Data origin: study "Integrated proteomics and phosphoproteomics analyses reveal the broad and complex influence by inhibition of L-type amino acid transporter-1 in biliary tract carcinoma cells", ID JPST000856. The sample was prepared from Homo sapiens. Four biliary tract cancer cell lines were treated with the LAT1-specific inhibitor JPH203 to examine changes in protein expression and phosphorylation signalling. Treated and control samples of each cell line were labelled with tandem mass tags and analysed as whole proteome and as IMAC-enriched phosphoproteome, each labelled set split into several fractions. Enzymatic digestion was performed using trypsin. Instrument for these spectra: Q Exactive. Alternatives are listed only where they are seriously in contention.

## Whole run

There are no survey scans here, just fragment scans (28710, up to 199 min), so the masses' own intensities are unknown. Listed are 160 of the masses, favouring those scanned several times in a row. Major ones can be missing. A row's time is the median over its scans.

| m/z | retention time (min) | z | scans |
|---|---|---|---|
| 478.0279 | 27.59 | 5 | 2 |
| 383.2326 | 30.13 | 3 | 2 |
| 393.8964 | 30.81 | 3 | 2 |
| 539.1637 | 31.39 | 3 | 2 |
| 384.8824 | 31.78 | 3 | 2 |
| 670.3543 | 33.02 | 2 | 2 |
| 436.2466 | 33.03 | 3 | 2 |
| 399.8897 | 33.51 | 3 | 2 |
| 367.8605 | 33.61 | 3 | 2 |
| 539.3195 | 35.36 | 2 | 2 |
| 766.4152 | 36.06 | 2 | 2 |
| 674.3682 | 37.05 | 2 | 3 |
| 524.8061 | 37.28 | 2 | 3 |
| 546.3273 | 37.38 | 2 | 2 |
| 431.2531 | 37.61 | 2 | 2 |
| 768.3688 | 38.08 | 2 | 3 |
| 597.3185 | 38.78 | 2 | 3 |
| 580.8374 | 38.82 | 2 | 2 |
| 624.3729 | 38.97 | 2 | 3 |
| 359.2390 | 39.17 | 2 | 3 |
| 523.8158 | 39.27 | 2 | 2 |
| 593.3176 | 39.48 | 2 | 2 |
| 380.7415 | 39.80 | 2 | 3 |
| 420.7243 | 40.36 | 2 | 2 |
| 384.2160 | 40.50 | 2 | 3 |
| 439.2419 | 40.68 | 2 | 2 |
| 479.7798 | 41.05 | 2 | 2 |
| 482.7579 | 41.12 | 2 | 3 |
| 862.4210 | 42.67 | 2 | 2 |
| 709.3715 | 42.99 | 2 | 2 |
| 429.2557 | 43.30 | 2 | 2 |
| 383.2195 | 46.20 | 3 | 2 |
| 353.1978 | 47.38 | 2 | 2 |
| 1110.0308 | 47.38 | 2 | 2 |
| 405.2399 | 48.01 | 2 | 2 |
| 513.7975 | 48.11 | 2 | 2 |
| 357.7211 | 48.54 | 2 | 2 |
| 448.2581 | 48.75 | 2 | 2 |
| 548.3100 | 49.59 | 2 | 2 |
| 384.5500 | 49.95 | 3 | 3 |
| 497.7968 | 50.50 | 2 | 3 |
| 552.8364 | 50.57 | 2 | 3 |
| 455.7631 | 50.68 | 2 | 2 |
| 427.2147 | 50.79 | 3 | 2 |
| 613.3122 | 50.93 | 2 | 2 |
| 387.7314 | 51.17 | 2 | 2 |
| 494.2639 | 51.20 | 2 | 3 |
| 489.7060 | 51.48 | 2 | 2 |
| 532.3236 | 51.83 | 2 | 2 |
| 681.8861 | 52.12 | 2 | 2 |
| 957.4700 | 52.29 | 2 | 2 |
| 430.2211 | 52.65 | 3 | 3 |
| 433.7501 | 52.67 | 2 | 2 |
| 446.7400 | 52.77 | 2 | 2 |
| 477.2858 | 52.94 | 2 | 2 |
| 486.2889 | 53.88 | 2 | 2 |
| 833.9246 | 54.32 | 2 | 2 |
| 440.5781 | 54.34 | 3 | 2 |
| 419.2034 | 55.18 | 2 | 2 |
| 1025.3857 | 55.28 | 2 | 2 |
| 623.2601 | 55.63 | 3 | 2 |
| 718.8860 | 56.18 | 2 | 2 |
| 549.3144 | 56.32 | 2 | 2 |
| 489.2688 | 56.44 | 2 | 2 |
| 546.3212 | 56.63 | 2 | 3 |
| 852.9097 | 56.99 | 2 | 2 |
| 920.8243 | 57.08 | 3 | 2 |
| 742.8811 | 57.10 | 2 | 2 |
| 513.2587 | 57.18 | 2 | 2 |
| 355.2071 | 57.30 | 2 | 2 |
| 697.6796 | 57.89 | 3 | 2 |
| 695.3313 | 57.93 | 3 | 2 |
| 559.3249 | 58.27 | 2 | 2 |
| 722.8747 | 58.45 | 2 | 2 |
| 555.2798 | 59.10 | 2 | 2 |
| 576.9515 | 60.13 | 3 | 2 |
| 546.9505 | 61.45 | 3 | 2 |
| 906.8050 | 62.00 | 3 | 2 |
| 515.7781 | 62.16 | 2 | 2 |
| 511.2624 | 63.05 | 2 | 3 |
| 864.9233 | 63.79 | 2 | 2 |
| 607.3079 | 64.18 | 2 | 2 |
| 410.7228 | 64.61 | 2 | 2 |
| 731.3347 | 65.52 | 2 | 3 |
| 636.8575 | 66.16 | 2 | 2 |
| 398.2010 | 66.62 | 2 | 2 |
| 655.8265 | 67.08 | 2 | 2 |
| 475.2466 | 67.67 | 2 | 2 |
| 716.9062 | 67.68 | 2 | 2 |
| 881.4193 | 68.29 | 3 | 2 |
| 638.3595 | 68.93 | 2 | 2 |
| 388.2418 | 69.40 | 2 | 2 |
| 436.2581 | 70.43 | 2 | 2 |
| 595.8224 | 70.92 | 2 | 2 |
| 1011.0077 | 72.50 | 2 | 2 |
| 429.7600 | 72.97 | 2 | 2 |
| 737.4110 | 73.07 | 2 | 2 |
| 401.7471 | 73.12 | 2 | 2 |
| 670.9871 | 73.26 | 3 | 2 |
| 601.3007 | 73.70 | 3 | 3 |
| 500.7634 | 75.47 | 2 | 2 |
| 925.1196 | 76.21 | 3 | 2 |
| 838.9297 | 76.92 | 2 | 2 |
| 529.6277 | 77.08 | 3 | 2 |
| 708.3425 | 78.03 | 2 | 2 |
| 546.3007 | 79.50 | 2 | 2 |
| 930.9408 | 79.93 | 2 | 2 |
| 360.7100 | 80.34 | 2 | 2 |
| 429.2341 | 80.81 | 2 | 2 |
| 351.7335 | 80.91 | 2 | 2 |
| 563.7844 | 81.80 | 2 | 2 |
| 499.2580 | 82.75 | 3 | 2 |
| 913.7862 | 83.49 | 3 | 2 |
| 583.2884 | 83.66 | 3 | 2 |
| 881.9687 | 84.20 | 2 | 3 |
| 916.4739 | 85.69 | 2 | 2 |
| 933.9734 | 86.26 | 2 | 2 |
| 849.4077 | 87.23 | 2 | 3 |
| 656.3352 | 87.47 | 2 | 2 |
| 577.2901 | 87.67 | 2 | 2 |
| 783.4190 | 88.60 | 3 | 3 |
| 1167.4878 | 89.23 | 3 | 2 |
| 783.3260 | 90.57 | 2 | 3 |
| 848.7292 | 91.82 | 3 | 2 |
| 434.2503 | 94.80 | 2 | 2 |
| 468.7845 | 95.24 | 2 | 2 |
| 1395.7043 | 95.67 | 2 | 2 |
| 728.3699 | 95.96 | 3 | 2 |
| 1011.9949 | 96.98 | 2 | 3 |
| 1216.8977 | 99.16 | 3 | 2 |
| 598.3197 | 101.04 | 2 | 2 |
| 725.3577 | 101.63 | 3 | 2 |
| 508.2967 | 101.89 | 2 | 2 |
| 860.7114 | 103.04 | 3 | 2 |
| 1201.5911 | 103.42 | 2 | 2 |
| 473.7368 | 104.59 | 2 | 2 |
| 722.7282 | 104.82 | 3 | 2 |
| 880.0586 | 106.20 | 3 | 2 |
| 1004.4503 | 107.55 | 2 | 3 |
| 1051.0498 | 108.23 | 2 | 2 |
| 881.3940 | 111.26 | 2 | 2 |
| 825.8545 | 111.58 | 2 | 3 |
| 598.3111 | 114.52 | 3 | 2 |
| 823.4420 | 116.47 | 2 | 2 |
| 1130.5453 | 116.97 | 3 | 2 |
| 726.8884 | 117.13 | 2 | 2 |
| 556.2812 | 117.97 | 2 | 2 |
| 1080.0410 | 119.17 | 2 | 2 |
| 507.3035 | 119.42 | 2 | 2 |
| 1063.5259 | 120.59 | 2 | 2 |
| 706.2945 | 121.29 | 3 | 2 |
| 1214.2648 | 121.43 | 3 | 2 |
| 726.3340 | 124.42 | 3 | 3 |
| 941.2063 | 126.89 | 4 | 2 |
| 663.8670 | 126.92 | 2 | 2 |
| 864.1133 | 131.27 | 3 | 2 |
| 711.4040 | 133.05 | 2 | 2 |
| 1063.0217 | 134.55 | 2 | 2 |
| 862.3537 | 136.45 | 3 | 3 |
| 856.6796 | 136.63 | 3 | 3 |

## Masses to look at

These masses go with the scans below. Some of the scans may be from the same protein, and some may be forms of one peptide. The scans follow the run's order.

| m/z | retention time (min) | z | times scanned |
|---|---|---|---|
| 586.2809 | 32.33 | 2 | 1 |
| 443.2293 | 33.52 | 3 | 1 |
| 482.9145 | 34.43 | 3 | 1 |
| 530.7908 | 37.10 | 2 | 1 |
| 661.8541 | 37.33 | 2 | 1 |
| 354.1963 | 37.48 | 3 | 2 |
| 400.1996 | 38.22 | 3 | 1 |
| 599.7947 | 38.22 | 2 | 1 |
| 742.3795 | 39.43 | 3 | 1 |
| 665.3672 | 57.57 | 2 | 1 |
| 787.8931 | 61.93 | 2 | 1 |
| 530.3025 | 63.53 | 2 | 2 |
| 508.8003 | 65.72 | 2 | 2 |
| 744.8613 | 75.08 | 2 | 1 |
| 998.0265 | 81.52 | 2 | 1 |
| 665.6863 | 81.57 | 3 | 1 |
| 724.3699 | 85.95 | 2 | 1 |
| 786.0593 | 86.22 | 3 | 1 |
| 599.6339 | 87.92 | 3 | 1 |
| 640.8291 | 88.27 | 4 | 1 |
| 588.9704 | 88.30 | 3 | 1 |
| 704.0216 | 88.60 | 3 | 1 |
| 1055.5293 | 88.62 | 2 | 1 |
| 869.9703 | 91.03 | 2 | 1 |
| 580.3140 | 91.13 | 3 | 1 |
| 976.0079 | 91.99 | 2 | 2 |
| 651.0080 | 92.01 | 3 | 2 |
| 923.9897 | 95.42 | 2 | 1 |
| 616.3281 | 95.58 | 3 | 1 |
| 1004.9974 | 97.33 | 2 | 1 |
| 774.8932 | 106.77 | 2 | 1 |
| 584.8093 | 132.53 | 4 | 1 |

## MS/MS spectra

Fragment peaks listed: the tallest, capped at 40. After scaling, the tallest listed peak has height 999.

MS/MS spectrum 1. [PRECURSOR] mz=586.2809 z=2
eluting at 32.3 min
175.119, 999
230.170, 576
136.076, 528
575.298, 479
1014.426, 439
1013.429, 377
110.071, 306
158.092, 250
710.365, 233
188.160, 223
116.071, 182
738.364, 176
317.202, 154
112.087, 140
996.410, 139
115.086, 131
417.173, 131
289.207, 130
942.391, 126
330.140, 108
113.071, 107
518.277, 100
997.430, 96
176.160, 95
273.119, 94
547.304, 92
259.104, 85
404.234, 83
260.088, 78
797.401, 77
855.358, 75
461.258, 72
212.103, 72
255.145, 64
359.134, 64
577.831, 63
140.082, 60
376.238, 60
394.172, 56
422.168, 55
Match: (tmt)-SSGGGYSGDR, probability 99%
Peak identities: 112.087 -> immonium R-NH3, 136.076 -> immonium Y, 158.092 -> y1-NH3, 175.119 -> y1, 230.170 -> cleaved tag, 259.104 -> int(SGGG), 260.088 -> int(SGD), 273.119 -> y2-NH3, 289.207 -> a1, 317.202 -> b1, 330.140 -> y3-NH3, 376.238 -> a2, 404.234 -> b2, 417.173 -> y4-NH3, 461.258 -> b3, 518.277 -> b4, 547.304 -> a5, 575.298 -> b5, 710.365 -> a6, 738.364 -> b6, 855.358 -> y9

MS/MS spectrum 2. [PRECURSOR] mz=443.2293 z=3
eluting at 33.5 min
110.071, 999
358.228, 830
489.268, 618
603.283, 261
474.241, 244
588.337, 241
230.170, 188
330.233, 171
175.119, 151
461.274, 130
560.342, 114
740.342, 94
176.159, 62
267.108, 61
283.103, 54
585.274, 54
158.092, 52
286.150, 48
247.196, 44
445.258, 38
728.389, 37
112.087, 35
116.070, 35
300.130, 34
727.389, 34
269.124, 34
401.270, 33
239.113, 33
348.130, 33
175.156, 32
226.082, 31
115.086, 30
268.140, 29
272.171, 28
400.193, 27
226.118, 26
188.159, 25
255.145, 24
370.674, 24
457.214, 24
Match: (tmt)-QMVHEGNQR, probability 99%
Peak identities: 110.071 -> immonium H, 112.087 -> immonium R-NH3, 158.092 -> y1-NH3, 175.119 -> y1, 230.170 -> cleaved tag, 239.113 -> int(HE-CO), 267.108 -> int(HE), 286.150 -> y2-NH3, 300.130 -> int(GNQ), 330.233 -> a1, 358.228 -> b1, 370.674 -> y6^2, 400.193 -> y3-NH3, 457.214 -> y4-NH3, 461.274 -> a2, 474.241 -> y4, 489.268 -> b2, 560.342 -> a3, 585.274 -> y5-H2O, 588.337 -> b3, 603.283 -> y5, 740.342 -> y6

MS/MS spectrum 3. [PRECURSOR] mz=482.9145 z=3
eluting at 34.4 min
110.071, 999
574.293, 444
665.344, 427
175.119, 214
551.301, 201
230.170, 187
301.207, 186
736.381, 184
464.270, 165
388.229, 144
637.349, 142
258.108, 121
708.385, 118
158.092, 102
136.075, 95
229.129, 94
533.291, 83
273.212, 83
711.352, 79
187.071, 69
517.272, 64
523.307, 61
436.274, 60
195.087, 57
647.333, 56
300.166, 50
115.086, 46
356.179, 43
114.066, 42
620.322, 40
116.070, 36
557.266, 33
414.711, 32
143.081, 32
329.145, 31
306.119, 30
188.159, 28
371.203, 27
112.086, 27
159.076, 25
Match: (tmt)-AYSNAHGEAAAR, probability 99%
Peak identities: 110.071 -> immonium H, 112.086 -> immonium R-NH3, 115.086 -> int(AA-CO), 136.075 -> immonium Y, 143.081 -> int(AA), 158.092 -> y1-NH3, 159.076 -> int(GE-CO), 175.119 -> y1, 187.071 -> int(GE), 195.087 -> int(HG), 229.129 -> y2-NH3, 230.170 -> cleaved tag, 258.108 -> int(GEA), 273.212 -> a1, 300.166 -> y3-NH3, 301.207 -> b1, 329.145 -> int(GEAA), 356.179 -> y7^2, 371.203 -> y4-NH3, 388.229 -> y4, 436.274 -> a2, 464.270 -> b2, 517.272 -> y5, 523.307 -> a3, 533.291 -> b3-H2O, 551.301 -> b3, 557.266 -> y6-NH3, 574.293 -> y6, 637.349 -> a4, 647.333 -> b4-H2O, 665.344 -> b4, 708.385 -> a5, 711.352 -> y7, 736.381 -> b5

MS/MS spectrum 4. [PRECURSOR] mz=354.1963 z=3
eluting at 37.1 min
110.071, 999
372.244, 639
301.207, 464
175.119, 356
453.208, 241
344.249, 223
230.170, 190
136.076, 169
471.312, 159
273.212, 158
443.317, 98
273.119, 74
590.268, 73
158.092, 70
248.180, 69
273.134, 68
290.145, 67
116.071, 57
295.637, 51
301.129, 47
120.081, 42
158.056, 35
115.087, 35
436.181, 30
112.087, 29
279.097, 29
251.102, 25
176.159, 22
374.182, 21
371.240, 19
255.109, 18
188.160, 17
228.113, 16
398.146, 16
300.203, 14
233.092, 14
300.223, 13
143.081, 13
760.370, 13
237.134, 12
Match: (tmt)-AAVHYDR, probability 99%
Peak identities: 110.071 -> immonium H, 112.087 -> immonium R-NH3, 136.076 -> immonium Y, 158.092 -> y1-NH3, 175.119 -> y1, 230.170 -> cleaved tag, 237.134 -> int(VH), 251.102 -> int(YD-CO), 273.119 -> y2-NH3, 273.134 -> int(HY-CO), 273.212 -> a1, 279.097 -> int(YD), 290.145 -> y2, 295.637 -> y4^2, 301.129 -> int(HY), 301.207 -> b1, 344.249 -> a2, 372.244 -> b2, 436.181 -> y3-NH3, 443.317 -> a3, 453.208 -> y3, 471.312 -> b3, 590.268 -> y4, 760.370 -> y6

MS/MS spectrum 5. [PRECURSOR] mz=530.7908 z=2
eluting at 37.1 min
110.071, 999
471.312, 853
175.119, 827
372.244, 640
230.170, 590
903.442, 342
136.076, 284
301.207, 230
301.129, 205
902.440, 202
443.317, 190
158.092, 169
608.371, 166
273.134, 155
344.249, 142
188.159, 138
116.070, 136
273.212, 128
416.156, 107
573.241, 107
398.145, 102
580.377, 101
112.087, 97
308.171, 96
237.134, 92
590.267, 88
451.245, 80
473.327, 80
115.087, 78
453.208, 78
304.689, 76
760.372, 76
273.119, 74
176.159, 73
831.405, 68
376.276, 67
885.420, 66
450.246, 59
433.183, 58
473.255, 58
Same neutral mass as scan 4, in a different charge state and at about the same time. Recurring here: that scan's b1, b2, b3, y1, y3, y4 and y6.
Match: (tmt)-AAVHYDR, probability 99%
Peak identities: 110.071 -> immonium H, 112.087 -> immonium R-NH3, 136.076 -> immonium Y, 158.092 -> y1-NH3, 175.119 -> y1, 230.170 -> cleaved tag, 237.134 -> int(VH), 273.119 -> y2-NH3, 273.134 -> int(HY-CO), 273.212 -> a1, 301.129 -> int(HY), 301.207 -> b1, 304.689 -> b4^2, 308.171 -> int(AVH), 344.249 -> a2, 372.244 -> b2, 416.156 -> int(HYD), 443.317 -> a3, 453.208 -> y3, 471.312 -> b3, 573.241 -> y4-NH3, 580.377 -> a4, 590.267 -> y4, 608.371 -> b4, 760.372 -> y6

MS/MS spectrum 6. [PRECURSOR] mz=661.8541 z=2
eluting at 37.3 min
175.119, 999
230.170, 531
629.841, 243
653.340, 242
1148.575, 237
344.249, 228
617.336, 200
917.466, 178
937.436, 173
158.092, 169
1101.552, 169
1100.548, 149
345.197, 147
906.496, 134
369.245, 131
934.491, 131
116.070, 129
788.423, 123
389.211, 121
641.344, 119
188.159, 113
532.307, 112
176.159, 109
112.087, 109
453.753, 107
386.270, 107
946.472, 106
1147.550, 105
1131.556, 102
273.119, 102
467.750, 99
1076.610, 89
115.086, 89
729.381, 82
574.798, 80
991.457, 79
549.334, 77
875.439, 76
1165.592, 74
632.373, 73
Match: (tmt)-RYQQEVDR, probability 98%
Peak identities: 112.087 -> immonium R-NH3, 158.092 -> y1-NH3, 175.119 -> y1, 230.170 -> cleaved tag, 273.119 -> y2-NH3, 386.270 -> b1, 389.211 -> y3, 467.750 -> b5^2, 532.307 -> b2-NH3, 549.334 -> b2, 574.798 -> b7^2, 653.340 -> precursor-NH3^2, 788.423 -> b4-NH3, 906.496 -> a5, 917.466 -> b5-NH3, 934.491 -> b5, 937.436 -> y7, 1131.556 -> b7-NH3

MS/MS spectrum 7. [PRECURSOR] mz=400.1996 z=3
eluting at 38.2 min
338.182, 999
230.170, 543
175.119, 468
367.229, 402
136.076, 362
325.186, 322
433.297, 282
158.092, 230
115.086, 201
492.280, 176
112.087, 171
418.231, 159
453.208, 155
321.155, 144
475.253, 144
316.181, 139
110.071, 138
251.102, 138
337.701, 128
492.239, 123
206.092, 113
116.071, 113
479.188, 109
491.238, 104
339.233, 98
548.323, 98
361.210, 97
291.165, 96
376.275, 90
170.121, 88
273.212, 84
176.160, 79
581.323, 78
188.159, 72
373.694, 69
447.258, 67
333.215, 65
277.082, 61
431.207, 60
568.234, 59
Match: (tmt)-MGGRN(deam)DYR, probability 99%
Peak identities: 112.087 -> immonium R-NH3, 136.076 -> immonium Y, 158.092 -> y1-NH3, 175.119 -> y1, 230.170 -> cleaved tag, 316.181 -> b4^2, 321.155 -> y2-NH3, 333.215 -> a1, 338.182 -> y2, 361.210 -> b1, 373.694 -> b5^2, 418.231 -> b2, 431.207 -> b6^2, 447.258 -> a3, 453.208 -> y3, 475.253 -> b3, 568.234 -> y4

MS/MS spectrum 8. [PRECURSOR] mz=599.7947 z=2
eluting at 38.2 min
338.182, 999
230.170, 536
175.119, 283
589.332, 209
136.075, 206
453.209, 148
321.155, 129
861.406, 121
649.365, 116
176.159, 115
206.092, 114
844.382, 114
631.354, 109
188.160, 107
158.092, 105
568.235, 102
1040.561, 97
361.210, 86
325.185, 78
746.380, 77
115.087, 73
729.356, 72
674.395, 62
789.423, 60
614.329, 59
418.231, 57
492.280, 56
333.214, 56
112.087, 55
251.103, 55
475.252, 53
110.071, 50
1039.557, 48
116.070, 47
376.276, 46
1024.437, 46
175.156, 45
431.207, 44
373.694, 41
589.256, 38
The same neutral mass as scan 7, in a different charge state and at about the same time. Shared peaks include that scan's b2, b3, b5^2, b6^2, y1, y2, y3 and y4.
Match: (tmt)-MGGRN(deam)DYR, probability 99%
Peak identities: 112.087 -> immonium R-NH3, 136.075 -> immonium Y, 158.092 -> y1-NH3, 175.119 -> y1, 230.170 -> cleaved tag, 321.155 -> y2-NH3, 333.214 -> a1, 338.182 -> y2, 361.210 -> b1, 373.694 -> b5^2, 418.231 -> b2, 431.207 -> b6^2, 453.209 -> y3, 475.252 -> b3, 568.235 -> y4, 614.329 -> b4-NH3, 631.354 -> b4, 729.356 -> b5-NH3, 746.380 -> b5, 844.382 -> b6-NH3, 861.406 -> b6

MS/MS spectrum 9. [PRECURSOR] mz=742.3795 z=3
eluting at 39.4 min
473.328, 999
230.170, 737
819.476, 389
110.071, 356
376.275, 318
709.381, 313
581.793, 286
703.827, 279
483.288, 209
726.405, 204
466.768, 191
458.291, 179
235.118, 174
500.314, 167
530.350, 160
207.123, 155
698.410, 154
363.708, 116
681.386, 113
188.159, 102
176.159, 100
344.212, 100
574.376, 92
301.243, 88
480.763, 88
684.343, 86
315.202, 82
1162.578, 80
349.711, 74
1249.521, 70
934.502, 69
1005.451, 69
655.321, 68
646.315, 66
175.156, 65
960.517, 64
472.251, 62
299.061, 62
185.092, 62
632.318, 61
Match: (tmt)-NRPEPHSDEN(deam)GSTTPK(tmt), probability 99%
Peak identities: 110.071 -> immonium H, 207.123 -> int(PH-CO), 230.170 -> cleaved tag, 235.118 -> int(PH), 344.212 -> b1, 363.708 -> b4^2, 376.275 -> y1, 472.251 -> b6-NH3^2, 473.328 -> y2, 480.763 -> b6^2, 483.288 -> b2-NH3, 500.314 -> b2, 574.376 -> y3, 581.793 -> b8^2, 646.315 -> b9^2, 698.410 -> a4, 703.827 -> b10^2, 709.381 -> b4-NH3, 726.405 -> b4, 819.476 -> y6, 934.502 -> y7, 960.517 -> b6, 1162.578 -> b8

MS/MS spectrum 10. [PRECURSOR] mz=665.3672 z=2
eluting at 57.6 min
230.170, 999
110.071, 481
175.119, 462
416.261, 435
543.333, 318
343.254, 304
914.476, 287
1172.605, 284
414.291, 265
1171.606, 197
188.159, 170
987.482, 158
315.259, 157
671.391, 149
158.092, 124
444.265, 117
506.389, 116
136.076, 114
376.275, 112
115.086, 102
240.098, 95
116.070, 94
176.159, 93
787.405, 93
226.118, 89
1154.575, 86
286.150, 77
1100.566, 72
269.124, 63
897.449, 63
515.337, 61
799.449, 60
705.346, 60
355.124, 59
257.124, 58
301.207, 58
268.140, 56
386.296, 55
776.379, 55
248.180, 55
Match: (tmt)-LAEQQDLQR, probability 99%
Peak identities: 158.092 -> y1-NH3, 175.119 -> y1, 230.170 -> cleaved tag, 257.124 -> int(QQ), 286.150 -> y2-NH3, 315.259 -> a1, 343.254 -> b1, 386.296 -> a2, 414.291 -> b2, 416.261 -> y3, 515.337 -> a3, 543.333 -> b3, 671.391 -> b4, 787.405 -> y6, 799.449 -> b5, 897.449 -> b6-NH3, 914.476 -> b6, 987.482 -> y8

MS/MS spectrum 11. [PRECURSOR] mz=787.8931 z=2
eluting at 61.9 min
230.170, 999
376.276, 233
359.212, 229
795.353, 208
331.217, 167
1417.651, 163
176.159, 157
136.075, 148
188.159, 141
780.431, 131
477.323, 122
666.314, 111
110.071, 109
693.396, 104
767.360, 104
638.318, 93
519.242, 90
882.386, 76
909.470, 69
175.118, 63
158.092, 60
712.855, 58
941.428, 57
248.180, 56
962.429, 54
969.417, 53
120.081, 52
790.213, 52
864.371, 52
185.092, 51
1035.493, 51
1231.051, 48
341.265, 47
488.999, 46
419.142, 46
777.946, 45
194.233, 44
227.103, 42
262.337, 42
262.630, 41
Match: (tmt)-EC(cam)FESSETK(tmt), probability 99%
Peak identities: 120.081 -> immonium F, 230.170 -> cleaved tag, 331.217 -> a1, 359.212 -> b1, 376.276 -> y1, 477.323 -> y2, 519.242 -> b2, 638.318 -> a3, 666.314 -> b3, 693.396 -> y4, 767.360 -> a4, 780.431 -> y5, 795.353 -> b4, 864.371 -> b5-H2O, 882.386 -> b5, 909.470 -> y6, 941.428 -> a6, 969.417 -> b6

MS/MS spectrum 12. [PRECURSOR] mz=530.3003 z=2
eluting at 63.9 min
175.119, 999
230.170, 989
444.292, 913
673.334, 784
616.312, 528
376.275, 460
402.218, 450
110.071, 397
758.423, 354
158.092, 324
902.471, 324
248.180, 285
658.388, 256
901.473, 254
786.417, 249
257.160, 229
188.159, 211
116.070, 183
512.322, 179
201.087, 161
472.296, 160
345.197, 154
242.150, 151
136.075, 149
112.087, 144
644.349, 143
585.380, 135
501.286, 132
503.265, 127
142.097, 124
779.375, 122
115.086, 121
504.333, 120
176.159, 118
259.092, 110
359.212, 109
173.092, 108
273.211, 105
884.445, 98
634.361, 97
Match: (tmt)-GDVDGLVR, probability 90%
Peak identities: 112.087 -> immonium R-NH3, 158.092 -> y1-NH3, 175.119 -> y1, 230.170 -> cleaved tag, 257.160 -> y2-NH3, 402.218 -> b2, 444.292 -> y4, 501.286 -> b3, 616.312 -> b4, 658.388 -> y6, 673.334 -> b5, 758.423 -> a6, 786.417 -> b6

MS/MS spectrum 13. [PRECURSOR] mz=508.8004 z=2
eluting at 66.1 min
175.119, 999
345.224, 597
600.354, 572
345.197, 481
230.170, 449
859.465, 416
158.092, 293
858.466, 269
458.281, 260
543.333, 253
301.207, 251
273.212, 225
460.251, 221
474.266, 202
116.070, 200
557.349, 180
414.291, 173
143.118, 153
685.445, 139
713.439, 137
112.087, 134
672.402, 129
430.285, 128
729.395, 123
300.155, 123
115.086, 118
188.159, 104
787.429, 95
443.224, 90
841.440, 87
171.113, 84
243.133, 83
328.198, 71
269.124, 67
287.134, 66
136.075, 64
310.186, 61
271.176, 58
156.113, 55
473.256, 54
Match: (tmt)-ALEGLER, probability 85% / another sequence or form, probability 15%
Peak identities: 112.087 -> immonium R-NH3, 158.092 -> y1-NH3, 175.119 -> y1, 230.170 -> cleaved tag, 273.212 -> a1, 287.134 -> y2-NH3, 300.155 -> int(LEG), 301.207 -> b1, 414.291 -> b2, 474.266 -> y4, 543.333 -> b3, 600.354 -> b4, 685.445 -> a5, 713.439 -> b5

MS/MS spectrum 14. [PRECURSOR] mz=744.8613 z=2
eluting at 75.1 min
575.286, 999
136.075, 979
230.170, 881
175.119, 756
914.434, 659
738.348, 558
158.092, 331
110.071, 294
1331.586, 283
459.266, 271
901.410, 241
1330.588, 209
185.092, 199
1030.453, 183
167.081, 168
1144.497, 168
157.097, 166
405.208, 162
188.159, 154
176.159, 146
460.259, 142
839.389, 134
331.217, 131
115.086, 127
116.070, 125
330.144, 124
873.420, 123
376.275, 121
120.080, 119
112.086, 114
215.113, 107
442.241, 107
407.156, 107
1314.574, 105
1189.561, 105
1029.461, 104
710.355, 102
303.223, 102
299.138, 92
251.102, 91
Match: (tmt)-TEDYYENLGR, probability 99%
Peak identities: 112.086 -> immonium R-NH3, 136.075 -> immonium Y, 158.092 -> y1-NH3, 175.119 -> y1, 215.113 -> y2-NH3, 230.170 -> cleaved tag, 303.223 -> a1, 331.217 -> b1, 407.156 -> int(YEN), 459.266 -> y4, 460.259 -> b2, 575.286 -> b3, 710.355 -> a4, 738.348 -> b4, 873.420 -> a5, 901.410 -> b5, 914.434 -> y7, 1029.461 -> y8, 1030.453 -> b6, 1144.497 -> b7

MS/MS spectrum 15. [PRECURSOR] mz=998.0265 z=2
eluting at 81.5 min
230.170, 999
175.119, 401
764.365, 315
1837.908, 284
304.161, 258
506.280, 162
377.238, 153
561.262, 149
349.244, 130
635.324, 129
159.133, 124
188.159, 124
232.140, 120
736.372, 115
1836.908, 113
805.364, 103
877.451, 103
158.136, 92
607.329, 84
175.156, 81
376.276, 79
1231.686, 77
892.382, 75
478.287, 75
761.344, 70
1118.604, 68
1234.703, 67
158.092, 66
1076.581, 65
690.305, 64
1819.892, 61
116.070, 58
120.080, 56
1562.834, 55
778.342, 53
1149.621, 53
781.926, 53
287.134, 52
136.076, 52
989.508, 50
Match: (tmt)-FEEEIK(tmt)AEQEER, probability 99%
Peak identities: 120.080 -> immonium F, 158.092 -> y1-NH3, 175.119 -> y1, 230.170 -> cleaved tag, 287.134 -> y2-NH3, 304.161 -> y2, 349.244 -> a1, 377.238 -> b1, 478.287 -> a2, 506.280 -> b2, 561.262 -> y4, 607.329 -> a3, 635.324 -> b3, 690.305 -> y5, 736.372 -> a4, 761.344 -> y6, 764.365 -> b4, 781.926 -> b9^2, 877.451 -> b5, 989.508 -> precursor-NH3^2, 1118.604 -> y7, 1231.686 -> y8, 1234.703 -> b6, 1562.834 -> b9

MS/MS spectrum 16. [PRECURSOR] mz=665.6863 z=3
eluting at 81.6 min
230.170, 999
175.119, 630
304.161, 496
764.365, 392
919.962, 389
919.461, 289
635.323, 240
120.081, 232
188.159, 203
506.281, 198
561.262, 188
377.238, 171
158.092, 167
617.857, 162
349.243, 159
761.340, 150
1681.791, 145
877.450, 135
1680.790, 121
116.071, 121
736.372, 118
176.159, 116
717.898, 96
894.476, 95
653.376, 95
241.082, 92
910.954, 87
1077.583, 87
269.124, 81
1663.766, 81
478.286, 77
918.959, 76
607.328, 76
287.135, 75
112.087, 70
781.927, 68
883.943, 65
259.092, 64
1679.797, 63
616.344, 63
The same neutral mass as scan 15, in a different charge state and at about the same time. The peaks in common include that scan's b3, b4, b5, b9^2, y1, y2, y4 and y6.
Match: (tmt)-FEEEIK(tmt)AEQEER, probability 99%
Peak identities: 112.087 -> immonium R-NH3, 120.081 -> immonium F, 158.092 -> y1-NH3, 175.119 -> y1, 230.170 -> cleaved tag, 241.082 -> int(EE-H2O), 259.092 -> int(EE), 287.135 -> y2-NH3, 304.161 -> y2, 349.243 -> a1, 377.238 -> b1, 478.286 -> a2, 506.281 -> b2, 561.262 -> y4, 607.328 -> a3, 616.344 -> y8^2, 617.857 -> b6^2, 635.323 -> b3, 653.376 -> b7^2, 717.898 -> b8^2, 736.372 -> a4, 761.340 -> y6, 764.365 -> b4, 781.927 -> b9^2, 877.450 -> b5

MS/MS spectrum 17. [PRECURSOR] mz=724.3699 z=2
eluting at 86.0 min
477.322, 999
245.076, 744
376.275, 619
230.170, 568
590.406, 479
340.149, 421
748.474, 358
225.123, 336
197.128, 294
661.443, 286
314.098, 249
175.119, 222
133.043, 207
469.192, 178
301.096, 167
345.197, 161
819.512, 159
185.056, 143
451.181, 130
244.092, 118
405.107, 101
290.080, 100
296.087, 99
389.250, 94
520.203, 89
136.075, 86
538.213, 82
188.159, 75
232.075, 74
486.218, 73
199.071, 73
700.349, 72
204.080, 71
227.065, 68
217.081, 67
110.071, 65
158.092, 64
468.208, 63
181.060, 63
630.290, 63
Match: no confident match

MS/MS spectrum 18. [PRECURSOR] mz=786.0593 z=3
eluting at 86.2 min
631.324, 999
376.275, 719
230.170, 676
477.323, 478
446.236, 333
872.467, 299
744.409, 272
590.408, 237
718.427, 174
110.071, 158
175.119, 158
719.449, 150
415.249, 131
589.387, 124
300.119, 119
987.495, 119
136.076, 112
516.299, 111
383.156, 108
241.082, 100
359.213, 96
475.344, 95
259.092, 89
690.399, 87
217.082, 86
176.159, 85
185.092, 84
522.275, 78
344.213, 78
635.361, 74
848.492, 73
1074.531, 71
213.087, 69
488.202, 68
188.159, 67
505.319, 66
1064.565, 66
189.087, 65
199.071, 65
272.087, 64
Match: (tmt)-NATDLQN(deam)SSMSEEELTK(tmt), probability 99%
Peak identities: 189.087 -> int(TD-CO), 199.071 -> int(TD-H2O), 217.082 -> int(TD), 230.170 -> cleaved tag, 241.082 -> int(EE-H2O), 259.092 -> int(EE), 344.213 -> b1, 376.275 -> y1, 415.249 -> b2, 477.323 -> y2, 516.299 -> b3, 590.408 -> y3, 631.324 -> b4, 719.449 -> y4, 744.409 -> b5, 848.492 -> y5, 872.467 -> b6, 987.495 -> b7, 1064.565 -> y7, 1074.531 -> b8

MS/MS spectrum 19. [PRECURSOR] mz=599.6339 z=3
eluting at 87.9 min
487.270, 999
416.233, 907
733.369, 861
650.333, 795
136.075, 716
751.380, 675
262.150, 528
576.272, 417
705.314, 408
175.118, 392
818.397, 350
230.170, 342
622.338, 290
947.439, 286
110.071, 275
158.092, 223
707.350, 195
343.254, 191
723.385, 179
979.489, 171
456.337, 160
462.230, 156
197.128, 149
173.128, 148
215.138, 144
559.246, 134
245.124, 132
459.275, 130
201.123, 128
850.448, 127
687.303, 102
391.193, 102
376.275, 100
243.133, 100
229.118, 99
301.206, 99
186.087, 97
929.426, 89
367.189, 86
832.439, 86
Match: (tmt)-ADAYTVELENAESR, probability 99%
Peak identities: 136.075 -> immonium Y, 158.092 -> y1-NH3, 173.128 -> int(TV-CO), 175.118 -> y1, 186.087 -> int(NA), 201.123 -> int(TV), 215.138 -> int(EL-CO), 229.118 -> int(VE), 230.170 -> cleaved tag, 243.133 -> int(EL), 245.124 -> y2-NH3, 262.150 -> y2, 301.206 -> b1, 391.193 -> y3, 416.233 -> b2, 459.275 -> a3, 462.230 -> y4, 487.270 -> b3, 559.246 -> y5-NH3, 576.272 -> y5, 622.338 -> a4, 650.333 -> b4, 687.303 -> y6-H2O, 705.314 -> y6, 723.385 -> a5, 733.369 -> b5-H2O, 751.380 -> b5, 818.397 -> y7, 832.439 -> b6-H2O, 850.448 -> b6, 929.426 -> y8-H2O, 947.439 -> y8, 979.489 -> b7

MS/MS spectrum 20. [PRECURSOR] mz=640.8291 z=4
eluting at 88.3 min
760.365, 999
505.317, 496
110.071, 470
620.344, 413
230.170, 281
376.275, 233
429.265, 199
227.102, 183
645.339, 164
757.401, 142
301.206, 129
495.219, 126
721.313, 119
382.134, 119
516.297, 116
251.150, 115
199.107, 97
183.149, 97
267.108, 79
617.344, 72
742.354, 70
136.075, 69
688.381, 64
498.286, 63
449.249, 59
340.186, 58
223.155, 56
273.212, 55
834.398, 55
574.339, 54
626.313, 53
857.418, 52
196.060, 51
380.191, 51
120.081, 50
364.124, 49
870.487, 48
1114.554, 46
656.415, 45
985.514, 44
Match: (tmt)-AQSEDPLPELHEDLHN(deam)EK(tmt), probability 99%
Peak identities: 110.071 -> immonium H, 199.107 -> int(PE-CO), 223.155 -> int(LH-CO), 227.102 -> int(PE), 230.170 -> cleaved tag, 251.150 -> int(LH), 267.108 -> int(HE), 273.212 -> a1, 301.206 -> b1, 340.186 -> int(LPE), 364.124 -> int(HED-H2O), 376.275 -> y1, 380.191 -> int(ELH), 382.134 -> int(HED), 429.265 -> b2, 495.219 -> int(LHED), 498.286 -> b3-H2O, 505.317 -> y2, 516.297 -> b3, 617.344 -> a4, 620.344 -> y3, 626.313 -> y8^2, 645.339 -> b4, 721.313 -> int(PELHED), 742.354 -> b5-H2O, 757.401 -> y4, 760.365 -> b5, 857.418 -> b6, 870.487 -> y5, 985.514 -> y6, 1114.554 -> y7

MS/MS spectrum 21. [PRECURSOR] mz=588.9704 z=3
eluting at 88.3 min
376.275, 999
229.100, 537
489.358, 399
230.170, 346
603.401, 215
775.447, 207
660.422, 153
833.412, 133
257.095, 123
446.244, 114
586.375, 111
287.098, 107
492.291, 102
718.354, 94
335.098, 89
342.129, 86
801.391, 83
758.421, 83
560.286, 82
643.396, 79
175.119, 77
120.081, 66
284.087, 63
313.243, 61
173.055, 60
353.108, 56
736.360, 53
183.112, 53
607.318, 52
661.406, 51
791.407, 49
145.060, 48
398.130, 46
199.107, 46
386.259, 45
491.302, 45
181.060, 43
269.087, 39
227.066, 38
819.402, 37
Match: (tmt)-TDNTGTLPEDVAFR, probability 99%
Peak identities: 120.081 -> immonium F, 175.119 -> y1, 230.170 -> cleaved tag, 446.244 -> b2, 492.291 -> y4, 560.286 -> b3, 607.318 -> y5, 718.354 -> b5, 736.360 -> y6, 791.407 -> a6, 801.391 -> b6-H2O, 819.402 -> b6, 833.412 -> y7

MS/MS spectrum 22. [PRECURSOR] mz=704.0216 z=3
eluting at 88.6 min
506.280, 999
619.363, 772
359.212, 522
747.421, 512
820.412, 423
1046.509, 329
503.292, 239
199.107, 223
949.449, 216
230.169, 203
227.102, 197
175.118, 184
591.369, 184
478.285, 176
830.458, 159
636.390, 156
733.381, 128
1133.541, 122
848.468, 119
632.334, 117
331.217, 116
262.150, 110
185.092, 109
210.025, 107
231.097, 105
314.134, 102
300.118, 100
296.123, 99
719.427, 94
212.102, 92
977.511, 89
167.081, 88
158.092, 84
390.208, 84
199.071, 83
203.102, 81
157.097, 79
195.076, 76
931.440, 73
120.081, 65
Match: (tmt)-EFLQTESPESTELQSR, probability 99%
Peak identities: 120.081 -> immonium F, 157.097 -> int(SP-CO), 158.092 -> y1-NH3, 167.081 -> int(SP-H2O), 175.118 -> y1, 185.092 -> int(SP), 199.107 -> int(PE-CO), 203.102 -> int(TE-CO), 227.102 -> int(PE), 230.169 -> cleaved tag, 231.097 -> int(TE), 262.150 -> y2, 296.123 -> int(ESP-H2O), 314.134 -> int(ESP), 331.217 -> a1, 359.212 -> b1, 390.208 -> y3, 478.285 -> a2, 503.292 -> y4, 506.280 -> b2, 591.369 -> a3, 619.363 -> b3, 632.334 -> y5, 719.427 -> a4, 733.381 -> y6, 747.421 -> b4, 820.412 -> y7, 830.458 -> b5-H2O, 848.468 -> b5, 931.440 -> y8-H2O, 949.449 -> y8, 977.511 -> b6, 1046.509 -> y9, 1133.541 -> y10

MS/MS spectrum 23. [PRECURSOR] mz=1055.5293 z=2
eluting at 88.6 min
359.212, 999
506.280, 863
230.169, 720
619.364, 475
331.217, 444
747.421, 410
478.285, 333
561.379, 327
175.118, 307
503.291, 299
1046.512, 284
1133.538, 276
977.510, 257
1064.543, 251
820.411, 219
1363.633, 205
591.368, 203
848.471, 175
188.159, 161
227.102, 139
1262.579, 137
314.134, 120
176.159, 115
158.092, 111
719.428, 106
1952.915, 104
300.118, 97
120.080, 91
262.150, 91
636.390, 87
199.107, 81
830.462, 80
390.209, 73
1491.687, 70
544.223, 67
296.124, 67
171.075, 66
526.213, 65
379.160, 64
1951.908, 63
The same neutral mass as scan 22, in a different charge state and at about the same time. Shared peaks include scan 22's b6, y1, y2, y3, y4, y7, y9 and y10.
Match: (tmt)-EFLQTESPESTELQSR, probability 99%
Peak identities: 120.080 -> immonium F, 158.092 -> y1-NH3, 175.118 -> y1, 199.107 -> int(PE-CO), 227.102 -> int(PE), 230.169 -> cleaved tag, 262.150 -> y2, 296.124 -> int(ESP-H2O), 314.134 -> int(ESP), 331.217 -> a1, 359.212 -> b1, 390.209 -> y3, 478.285 -> a2, 503.291 -> y4, 506.280 -> b2, 544.223 -> int(PESTE), 591.368 -> a3, 619.364 -> b3, 719.428 -> a4, 747.421 -> b4, 820.411 -> y7, 830.462 -> b5-H2O, 848.471 -> b5, 977.510 -> b6, 1046.512 -> y9, 1064.543 -> b7, 1133.538 -> y10, 1262.579 -> y11, 1363.633 -> y12, 1491.687 -> y13

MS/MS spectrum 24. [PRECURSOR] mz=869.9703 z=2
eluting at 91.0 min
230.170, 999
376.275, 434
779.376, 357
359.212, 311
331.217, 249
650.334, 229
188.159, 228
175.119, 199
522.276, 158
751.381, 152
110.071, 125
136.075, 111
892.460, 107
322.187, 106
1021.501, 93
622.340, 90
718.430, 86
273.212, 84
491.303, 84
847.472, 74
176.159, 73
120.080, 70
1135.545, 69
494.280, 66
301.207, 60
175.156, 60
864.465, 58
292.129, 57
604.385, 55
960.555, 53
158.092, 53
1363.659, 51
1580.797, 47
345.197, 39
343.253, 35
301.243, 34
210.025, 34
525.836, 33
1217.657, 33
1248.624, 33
Match: (tmt)-EYQEIENLDK(tmt), probability 99%
Peak identities: 136.075 -> immonium Y, 230.170 -> cleaved tag, 292.129 -> int(YQ), 331.217 -> a1, 359.212 -> b1, 376.275 -> y1, 491.303 -> y2, 494.280 -> a2, 522.276 -> b2, 604.385 -> y3, 622.340 -> a3, 650.334 -> b3, 718.430 -> y4, 751.381 -> a4, 779.376 -> b4, 847.472 -> y5, 864.465 -> a5, 892.460 -> b5, 960.555 -> y6, 1021.501 -> b6, 1135.545 -> b7, 1217.657 -> y8, 1248.624 -> b8, 1363.659 -> b9

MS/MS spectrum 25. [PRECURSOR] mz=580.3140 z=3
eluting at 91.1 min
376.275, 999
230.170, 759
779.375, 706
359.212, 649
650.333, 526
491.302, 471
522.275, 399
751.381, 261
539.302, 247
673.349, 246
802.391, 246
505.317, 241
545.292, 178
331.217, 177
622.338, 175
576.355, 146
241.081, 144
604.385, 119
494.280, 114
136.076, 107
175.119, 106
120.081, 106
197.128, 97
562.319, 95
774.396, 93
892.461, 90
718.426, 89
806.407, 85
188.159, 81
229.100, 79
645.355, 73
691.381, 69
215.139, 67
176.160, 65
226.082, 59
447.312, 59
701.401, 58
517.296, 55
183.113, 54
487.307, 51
The same neutral mass as scan 24, at another charge and at about the same time. Shared peaks include that scan's b2, b3, b4, b5, y1, y2, y3 and y4.
Match: (tmt)-EYQEIENLDK(tmt), probability 99%
Peak identities: 136.076 -> immonium Y, 230.170 -> cleaved tag, 331.217 -> a1, 359.212 -> b1, 376.275 -> y1, 491.302 -> y2, 494.280 -> a2, 522.275 -> b2, 604.385 -> y3, 622.338 -> a3, 650.333 -> b3, 701.401 -> y4-NH3, 718.426 -> y4, 751.381 -> a4, 779.375 -> b4, 892.461 -> b5

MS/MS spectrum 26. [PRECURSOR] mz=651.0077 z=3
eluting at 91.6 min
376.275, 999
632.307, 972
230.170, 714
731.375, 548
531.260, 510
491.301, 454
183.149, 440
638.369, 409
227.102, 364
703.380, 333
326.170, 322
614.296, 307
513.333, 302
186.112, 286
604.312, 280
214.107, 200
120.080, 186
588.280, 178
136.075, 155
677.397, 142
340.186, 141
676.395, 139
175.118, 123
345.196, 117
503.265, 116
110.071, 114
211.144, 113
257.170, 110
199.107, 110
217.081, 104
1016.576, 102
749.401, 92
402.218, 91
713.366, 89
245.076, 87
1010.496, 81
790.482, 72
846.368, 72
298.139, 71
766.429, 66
Match: (tmt)-N(deam)GETVPIDEQFDK(tmt), probability 99%
Peak identities: 120.080 -> immonium F, 183.149 -> int(PI-CO), 211.144 -> int(PI), 217.081 -> int(DE-CO), 230.170 -> cleaved tag, 245.076 -> int(DE), 326.170 -> int(PID), 345.196 -> b1, 376.275 -> y1, 402.218 -> b2, 491.301 -> y2, 503.265 -> a3, 531.260 -> b3, 604.312 -> a4, 614.296 -> b4-H2O, 632.307 -> b4, 638.369 -> y3, 703.380 -> a5, 713.366 -> b5-H2O, 731.375 -> b5, 749.401 -> y4-NH3, 766.429 -> y4, 1010.496 -> y6

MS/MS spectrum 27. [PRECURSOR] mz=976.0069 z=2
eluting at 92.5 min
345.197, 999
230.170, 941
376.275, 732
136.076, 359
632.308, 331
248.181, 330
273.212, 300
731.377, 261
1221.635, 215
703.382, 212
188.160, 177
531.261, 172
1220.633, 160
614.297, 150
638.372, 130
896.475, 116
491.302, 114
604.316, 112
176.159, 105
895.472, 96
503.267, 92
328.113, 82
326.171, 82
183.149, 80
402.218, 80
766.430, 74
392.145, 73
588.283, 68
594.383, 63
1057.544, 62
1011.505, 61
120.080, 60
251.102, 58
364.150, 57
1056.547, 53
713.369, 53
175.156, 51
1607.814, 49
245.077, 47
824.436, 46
The same neutral mass as scan 26, at another charge. Shared peaks include scan 26's b2, b3, b4, b5, y1, y2, y3 and y4.
Match: (tmt)-N(deam)GETVPIDEQFDK(tmt), probability 99%
Peak identities: 120.080 -> immonium F, 230.170 -> cleaved tag, 245.077 -> int(DE), 326.171 -> int(PID), 345.197 -> b1, 376.275 -> y1, 402.218 -> b2, 491.302 -> y2, 503.267 -> a3, 531.261 -> b3, 604.316 -> a4, 614.297 -> b4-H2O, 632.308 -> b4, 638.372 -> y3, 703.382 -> a5, 713.369 -> b5-H2O, 731.377 -> b5, 766.430 -> y4, 895.472 -> y5, 1056.547 -> b8, 1057.544 -> b8 isotope, 1220.633 -> y8, 1221.635 -> y8 isotope

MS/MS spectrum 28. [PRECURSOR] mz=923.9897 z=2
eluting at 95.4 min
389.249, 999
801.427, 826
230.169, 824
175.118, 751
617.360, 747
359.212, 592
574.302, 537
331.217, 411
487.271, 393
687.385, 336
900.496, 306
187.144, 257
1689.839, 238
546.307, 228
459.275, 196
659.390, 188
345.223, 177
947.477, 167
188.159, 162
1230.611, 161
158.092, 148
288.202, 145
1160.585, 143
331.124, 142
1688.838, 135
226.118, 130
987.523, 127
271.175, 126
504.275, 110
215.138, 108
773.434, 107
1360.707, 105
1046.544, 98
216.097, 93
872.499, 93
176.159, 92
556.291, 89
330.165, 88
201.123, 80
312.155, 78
Match: (tmt)-EQSLNVSQDLDTIR, probability 99%
Peak identities: 158.092 -> y1-NH3, 175.118 -> y1, 187.144 -> int(TI-CO), 201.123 -> int(SL), 215.138 -> int(TI), 216.097 -> int(QS), 230.169 -> cleaved tag, 271.175 -> y2-NH3, 288.202 -> y2, 312.155 -> int(LDT-H2O), 330.165 -> int(LDT), 331.124 -> int(SQD), 331.217 -> a1, 359.212 -> b1, 389.249 -> y3, 459.275 -> a2, 487.271 -> b2, 504.275 -> y4, 546.307 -> a3, 556.291 -> b3-H2O, 574.302 -> b3, 617.360 -> y5, 659.390 -> a4, 687.385 -> b4, 773.434 -> a5, 801.427 -> b5, 872.499 -> a6, 900.496 -> b6, 947.477 -> y8, 987.523 -> b7, 1046.544 -> y9, 1160.585 -> y10, 1230.611 -> b9, 1360.707 -> y12

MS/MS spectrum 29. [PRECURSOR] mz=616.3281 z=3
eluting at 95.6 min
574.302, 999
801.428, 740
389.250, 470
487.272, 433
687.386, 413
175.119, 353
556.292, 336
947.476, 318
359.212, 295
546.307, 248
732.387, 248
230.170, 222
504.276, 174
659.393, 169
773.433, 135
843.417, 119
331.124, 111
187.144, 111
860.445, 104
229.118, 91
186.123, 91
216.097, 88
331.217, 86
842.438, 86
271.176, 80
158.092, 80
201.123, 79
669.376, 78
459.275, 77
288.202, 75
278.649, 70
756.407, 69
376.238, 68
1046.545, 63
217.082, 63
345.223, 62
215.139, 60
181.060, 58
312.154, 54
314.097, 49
Same neutral mass as scan 28, in a different charge state and at about the same time. Shared peaks include that scan's b4, b5, y1, y2, y3, y4, y8 and y9.
Match: (tmt)-EQSLNVSQDLDTIR, probability 99%
Peak identities: 158.092 -> y1-NH3, 175.119 -> y1, 186.123 -> y3-H2O^2, 187.144 -> int(TI-CO), 201.123 -> int(SL), 215.139 -> int(TI), 216.097 -> int(QS), 217.082 -> int(DT), 229.118 -> int(DL), 230.170 -> cleaved tag, 271.176 -> y2-NH3, 288.202 -> y2, 331.124 -> int(SQD), 331.217 -> a1, 359.212 -> b1, 389.250 -> y3, 459.275 -> a2, 487.272 -> b2, 504.276 -> y4, 546.307 -> a3, 556.292 -> b3-H2O, 574.302 -> b3, 659.393 -> a4, 669.376 -> b4-H2O, 687.386 -> b4, 732.387 -> y6, 773.433 -> a5, 801.428 -> b5, 842.438 -> y7-H2O, 843.417 -> y7-NH3, 860.445 -> y7, 947.476 -> y8, 1046.545 -> y9

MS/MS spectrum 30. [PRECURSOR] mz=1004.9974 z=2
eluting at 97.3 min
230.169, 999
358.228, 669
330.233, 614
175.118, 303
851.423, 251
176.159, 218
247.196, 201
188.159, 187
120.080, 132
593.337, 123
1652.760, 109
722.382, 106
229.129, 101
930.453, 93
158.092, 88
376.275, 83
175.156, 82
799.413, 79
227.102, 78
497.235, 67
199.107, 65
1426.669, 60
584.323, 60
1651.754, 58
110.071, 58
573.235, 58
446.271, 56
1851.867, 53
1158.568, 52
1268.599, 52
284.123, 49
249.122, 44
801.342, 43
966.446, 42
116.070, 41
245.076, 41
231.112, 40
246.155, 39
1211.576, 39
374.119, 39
Match: (tmt)-QPEGTGMIDEEFTVAR, probability 99%
Peak identities: 120.080 -> immonium F, 158.092 -> y1-NH3, 175.118 -> y1, 199.107 -> int(PE-CO), 227.102 -> int(PE), 229.129 -> y2-NH3, 230.169 -> cleaved tag, 231.112 -> int(FT-H2O), 245.076 -> int(DE), 246.155 -> y2, 249.122 -> int(FT), 284.123 -> int(PEG), 330.233 -> a1, 358.228 -> b1, 374.119 -> int(DEE), 446.271 -> y4, 573.235 -> int(PEGTGM), 584.323 -> b3, 593.337 -> y5, 722.382 -> y6, 799.413 -> b6, 851.423 -> y7, 930.453 -> b7, 966.446 -> y8, 1158.568 -> b9, 1651.754 -> y15, 1652.760 -> y15 isotope

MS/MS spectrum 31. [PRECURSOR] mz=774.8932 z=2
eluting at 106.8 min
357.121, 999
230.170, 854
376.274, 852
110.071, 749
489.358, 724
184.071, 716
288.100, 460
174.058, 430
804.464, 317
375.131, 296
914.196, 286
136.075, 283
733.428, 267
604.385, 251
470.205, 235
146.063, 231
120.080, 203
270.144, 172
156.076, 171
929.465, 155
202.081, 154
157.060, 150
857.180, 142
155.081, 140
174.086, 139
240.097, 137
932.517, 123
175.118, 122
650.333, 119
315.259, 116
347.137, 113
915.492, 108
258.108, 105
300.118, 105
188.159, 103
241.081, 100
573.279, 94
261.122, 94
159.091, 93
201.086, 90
Match: (ac)-MNSLEQAEDLK(tmt), probability 99%
Peak identities: 146.063 -> a1, 174.058 -> b1, 174.086 -> int(NS-CO), 184.071 -> int(NS-H2O), 201.086 -> int(AE), 202.081 -> int(NS), 230.170 -> cleaved tag, 240.097 -> int(EQ-H2O), 258.108 -> int(EQ), 288.100 -> b2, 347.137 -> a3, 357.121 -> b3-H2O, 375.131 -> b3, 376.274 -> y1, 470.205 -> b4-H2O, 489.358 -> y2, 604.385 -> y3, 733.428 -> y4, 804.464 -> y5, 915.492 -> y6-NH3, 932.517 -> y6

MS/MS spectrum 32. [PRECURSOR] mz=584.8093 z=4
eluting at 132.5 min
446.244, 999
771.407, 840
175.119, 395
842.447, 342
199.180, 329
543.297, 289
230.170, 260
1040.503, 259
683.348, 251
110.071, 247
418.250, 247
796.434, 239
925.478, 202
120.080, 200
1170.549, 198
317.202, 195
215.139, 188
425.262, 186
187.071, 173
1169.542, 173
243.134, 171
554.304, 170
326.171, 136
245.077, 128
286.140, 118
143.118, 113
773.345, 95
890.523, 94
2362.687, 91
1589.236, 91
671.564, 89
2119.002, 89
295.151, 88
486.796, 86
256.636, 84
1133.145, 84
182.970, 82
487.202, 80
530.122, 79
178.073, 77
Match: (tmt)-SEPLDAVLIEDELEELHR, probability 99%
Peak identities: 110.071 -> immonium H, 175.119 -> y1, 187.071 -> int(DA), 215.139 -> int(IE-CO), 230.170 -> cleaved tag, 243.134 -> int(IE), 245.077 -> int(ED), 286.140 -> int(DAV), 295.151 -> y2-NH3, 317.202 -> b1, 326.171 -> int(PLD), 418.250 -> a2, 425.262 -> y3, 446.244 -> b2, 487.202 -> int(IEDE), 543.297 -> b3, 554.304 -> y4, 683.348 -> y5, 771.407 -> b5, 796.434 -> y6, 842.447 -> b6, 925.478 -> y7, 1040.503 -> y8, 1169.542 -> y9, 1170.549 -> y9 isotope

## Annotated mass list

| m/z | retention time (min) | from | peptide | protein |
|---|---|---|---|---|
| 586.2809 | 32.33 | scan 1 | (tmt)-SSGGGYSGDR | TAF15 |
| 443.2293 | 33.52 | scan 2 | (tmt)-QMVHEGNQR | SYNE2 (or a close relative) |
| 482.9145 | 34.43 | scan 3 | (tmt)-AYSNAHGEAAAR | SYNE2 |
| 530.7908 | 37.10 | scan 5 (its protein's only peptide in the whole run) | (tmt)-AAVHYDR | ALYREF (rests on one peptide) |
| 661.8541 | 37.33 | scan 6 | (tmt)-RYQQEVDR | KIF5B (or a close relative) |
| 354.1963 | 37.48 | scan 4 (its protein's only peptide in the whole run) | (tmt)-AAVHYDR | ALYREF (rests on one peptide) |
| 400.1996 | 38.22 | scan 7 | (tmt)-MGGRN(deam)DYR | TAF15 |
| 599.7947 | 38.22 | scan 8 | (tmt)-MGGRN(deam)DYR | TAF15 |
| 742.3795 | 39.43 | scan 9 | (tmt)-NRPEPHSDEN(deam)GSTTPK(tmt) | CEBPZ |
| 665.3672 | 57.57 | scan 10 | (tmt)-LAEQQDLQR | SYNE2 |
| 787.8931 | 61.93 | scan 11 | (tmt)-EC(cam)FESSETK(tmt) | SYNE2 |
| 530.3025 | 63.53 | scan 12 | (tmt)-GDVDGLVR | SYNE2 |
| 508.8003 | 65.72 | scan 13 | (tmt)-ALEGLER | NUDT19 |
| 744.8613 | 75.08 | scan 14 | (tmt)-TEDYYENLGR | SYNE2 |
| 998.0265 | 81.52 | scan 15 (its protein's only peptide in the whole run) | (tmt)-FEEEIK(tmt)AEQEER | EFHD2 (rests on one peptide) |
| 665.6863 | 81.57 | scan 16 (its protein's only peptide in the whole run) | (tmt)-FEEEIK(tmt)AEQEER | EFHD2 (rests on one peptide) |
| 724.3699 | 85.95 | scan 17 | no label | - |
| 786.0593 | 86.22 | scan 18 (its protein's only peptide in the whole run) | (tmt)-NATDLQN(deam)SSMSEEELTK(tmt) | PEX19 (rests on one peptide) |
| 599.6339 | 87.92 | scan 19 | (tmt)-ADAYTVELENAESR | SYNE2 |
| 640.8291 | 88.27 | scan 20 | (tmt)-AQSEDPLPELHEDLHN(deam)EK(tmt) | SYNE2 |
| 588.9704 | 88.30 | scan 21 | (tmt)-TDNTGTLPEDVAFR | NUDT19 |
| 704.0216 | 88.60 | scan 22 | (tmt)-EFLQTESPESTELQSR | SYNE2 |
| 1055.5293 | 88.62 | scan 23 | (tmt)-EFLQTESPESTELQSR | SYNE2 |
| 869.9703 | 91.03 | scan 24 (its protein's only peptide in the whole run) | (tmt)-EYQEIENLDK(tmt) | ASDURF (rests on one peptide) |
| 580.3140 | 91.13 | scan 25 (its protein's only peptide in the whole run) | (tmt)-EYQEIENLDK(tmt) | ASDURF (rests on one peptide) |
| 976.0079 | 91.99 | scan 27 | (tmt)-N(deam)GETVPIDEQFDK(tmt) | KIF5B |
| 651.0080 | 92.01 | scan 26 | (tmt)-N(deam)GETVPIDEQFDK(tmt) | KIF5B |
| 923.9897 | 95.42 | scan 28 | (tmt)-EQSLNVSQDLDTIR | SYNE2 |
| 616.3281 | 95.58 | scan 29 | (tmt)-EQSLNVSQDLDTIR | SYNE2 |
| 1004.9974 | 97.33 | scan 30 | (tmt)-QPEGTGMIDEEFTVAR | KIF5B |
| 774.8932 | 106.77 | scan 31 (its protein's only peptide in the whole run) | (ac)-MNSLEQAEDLK(tmt) | CNEP1R1 (rests on one peptide) |
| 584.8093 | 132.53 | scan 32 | (tmt)-SEPLDAVLIEDELEELHR | SYNE2 |

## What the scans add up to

- Scans 1, 7 and 8: 2 peptides of TATA-binding protein-associated factor 2N (TAF15, Q92804). These scans cover residues 432-441 and 577-584 of its 592 residues.
- Scans 2, 3, 10, 11, 12, 14, 19, 20, 22, 23, 28, 29 and 32: 11 peptides of Nesprin-2 (SYNE2, Q8WXH0). These scans cover residues 1634-1643, 1860-1868, 4675-4688, 4972-4985, 5389-5400, 5693-5700, 5831-5848, 6063-6071, 6217-6225, 6314-6331 and 6619-6634 of its 6885 residues. 1 of the peptides could also come from a close relative.
- Scans 6, 26, 27 and 30: 3 peptides of Kinesin-1 heavy chain (KIF5B, P33176). These scans cover residues 370-382, 576-591 and 894-901 of its 963 residues. 1 of the peptides could also come from a close relative.
- Scans 13 and 21: 2 peptides of Acyl-coenzyme A diphosphatase NUDT19 (NUDT19, A8MXV4). These scans cover residues 112-125 and 284-290 of its 375 residues.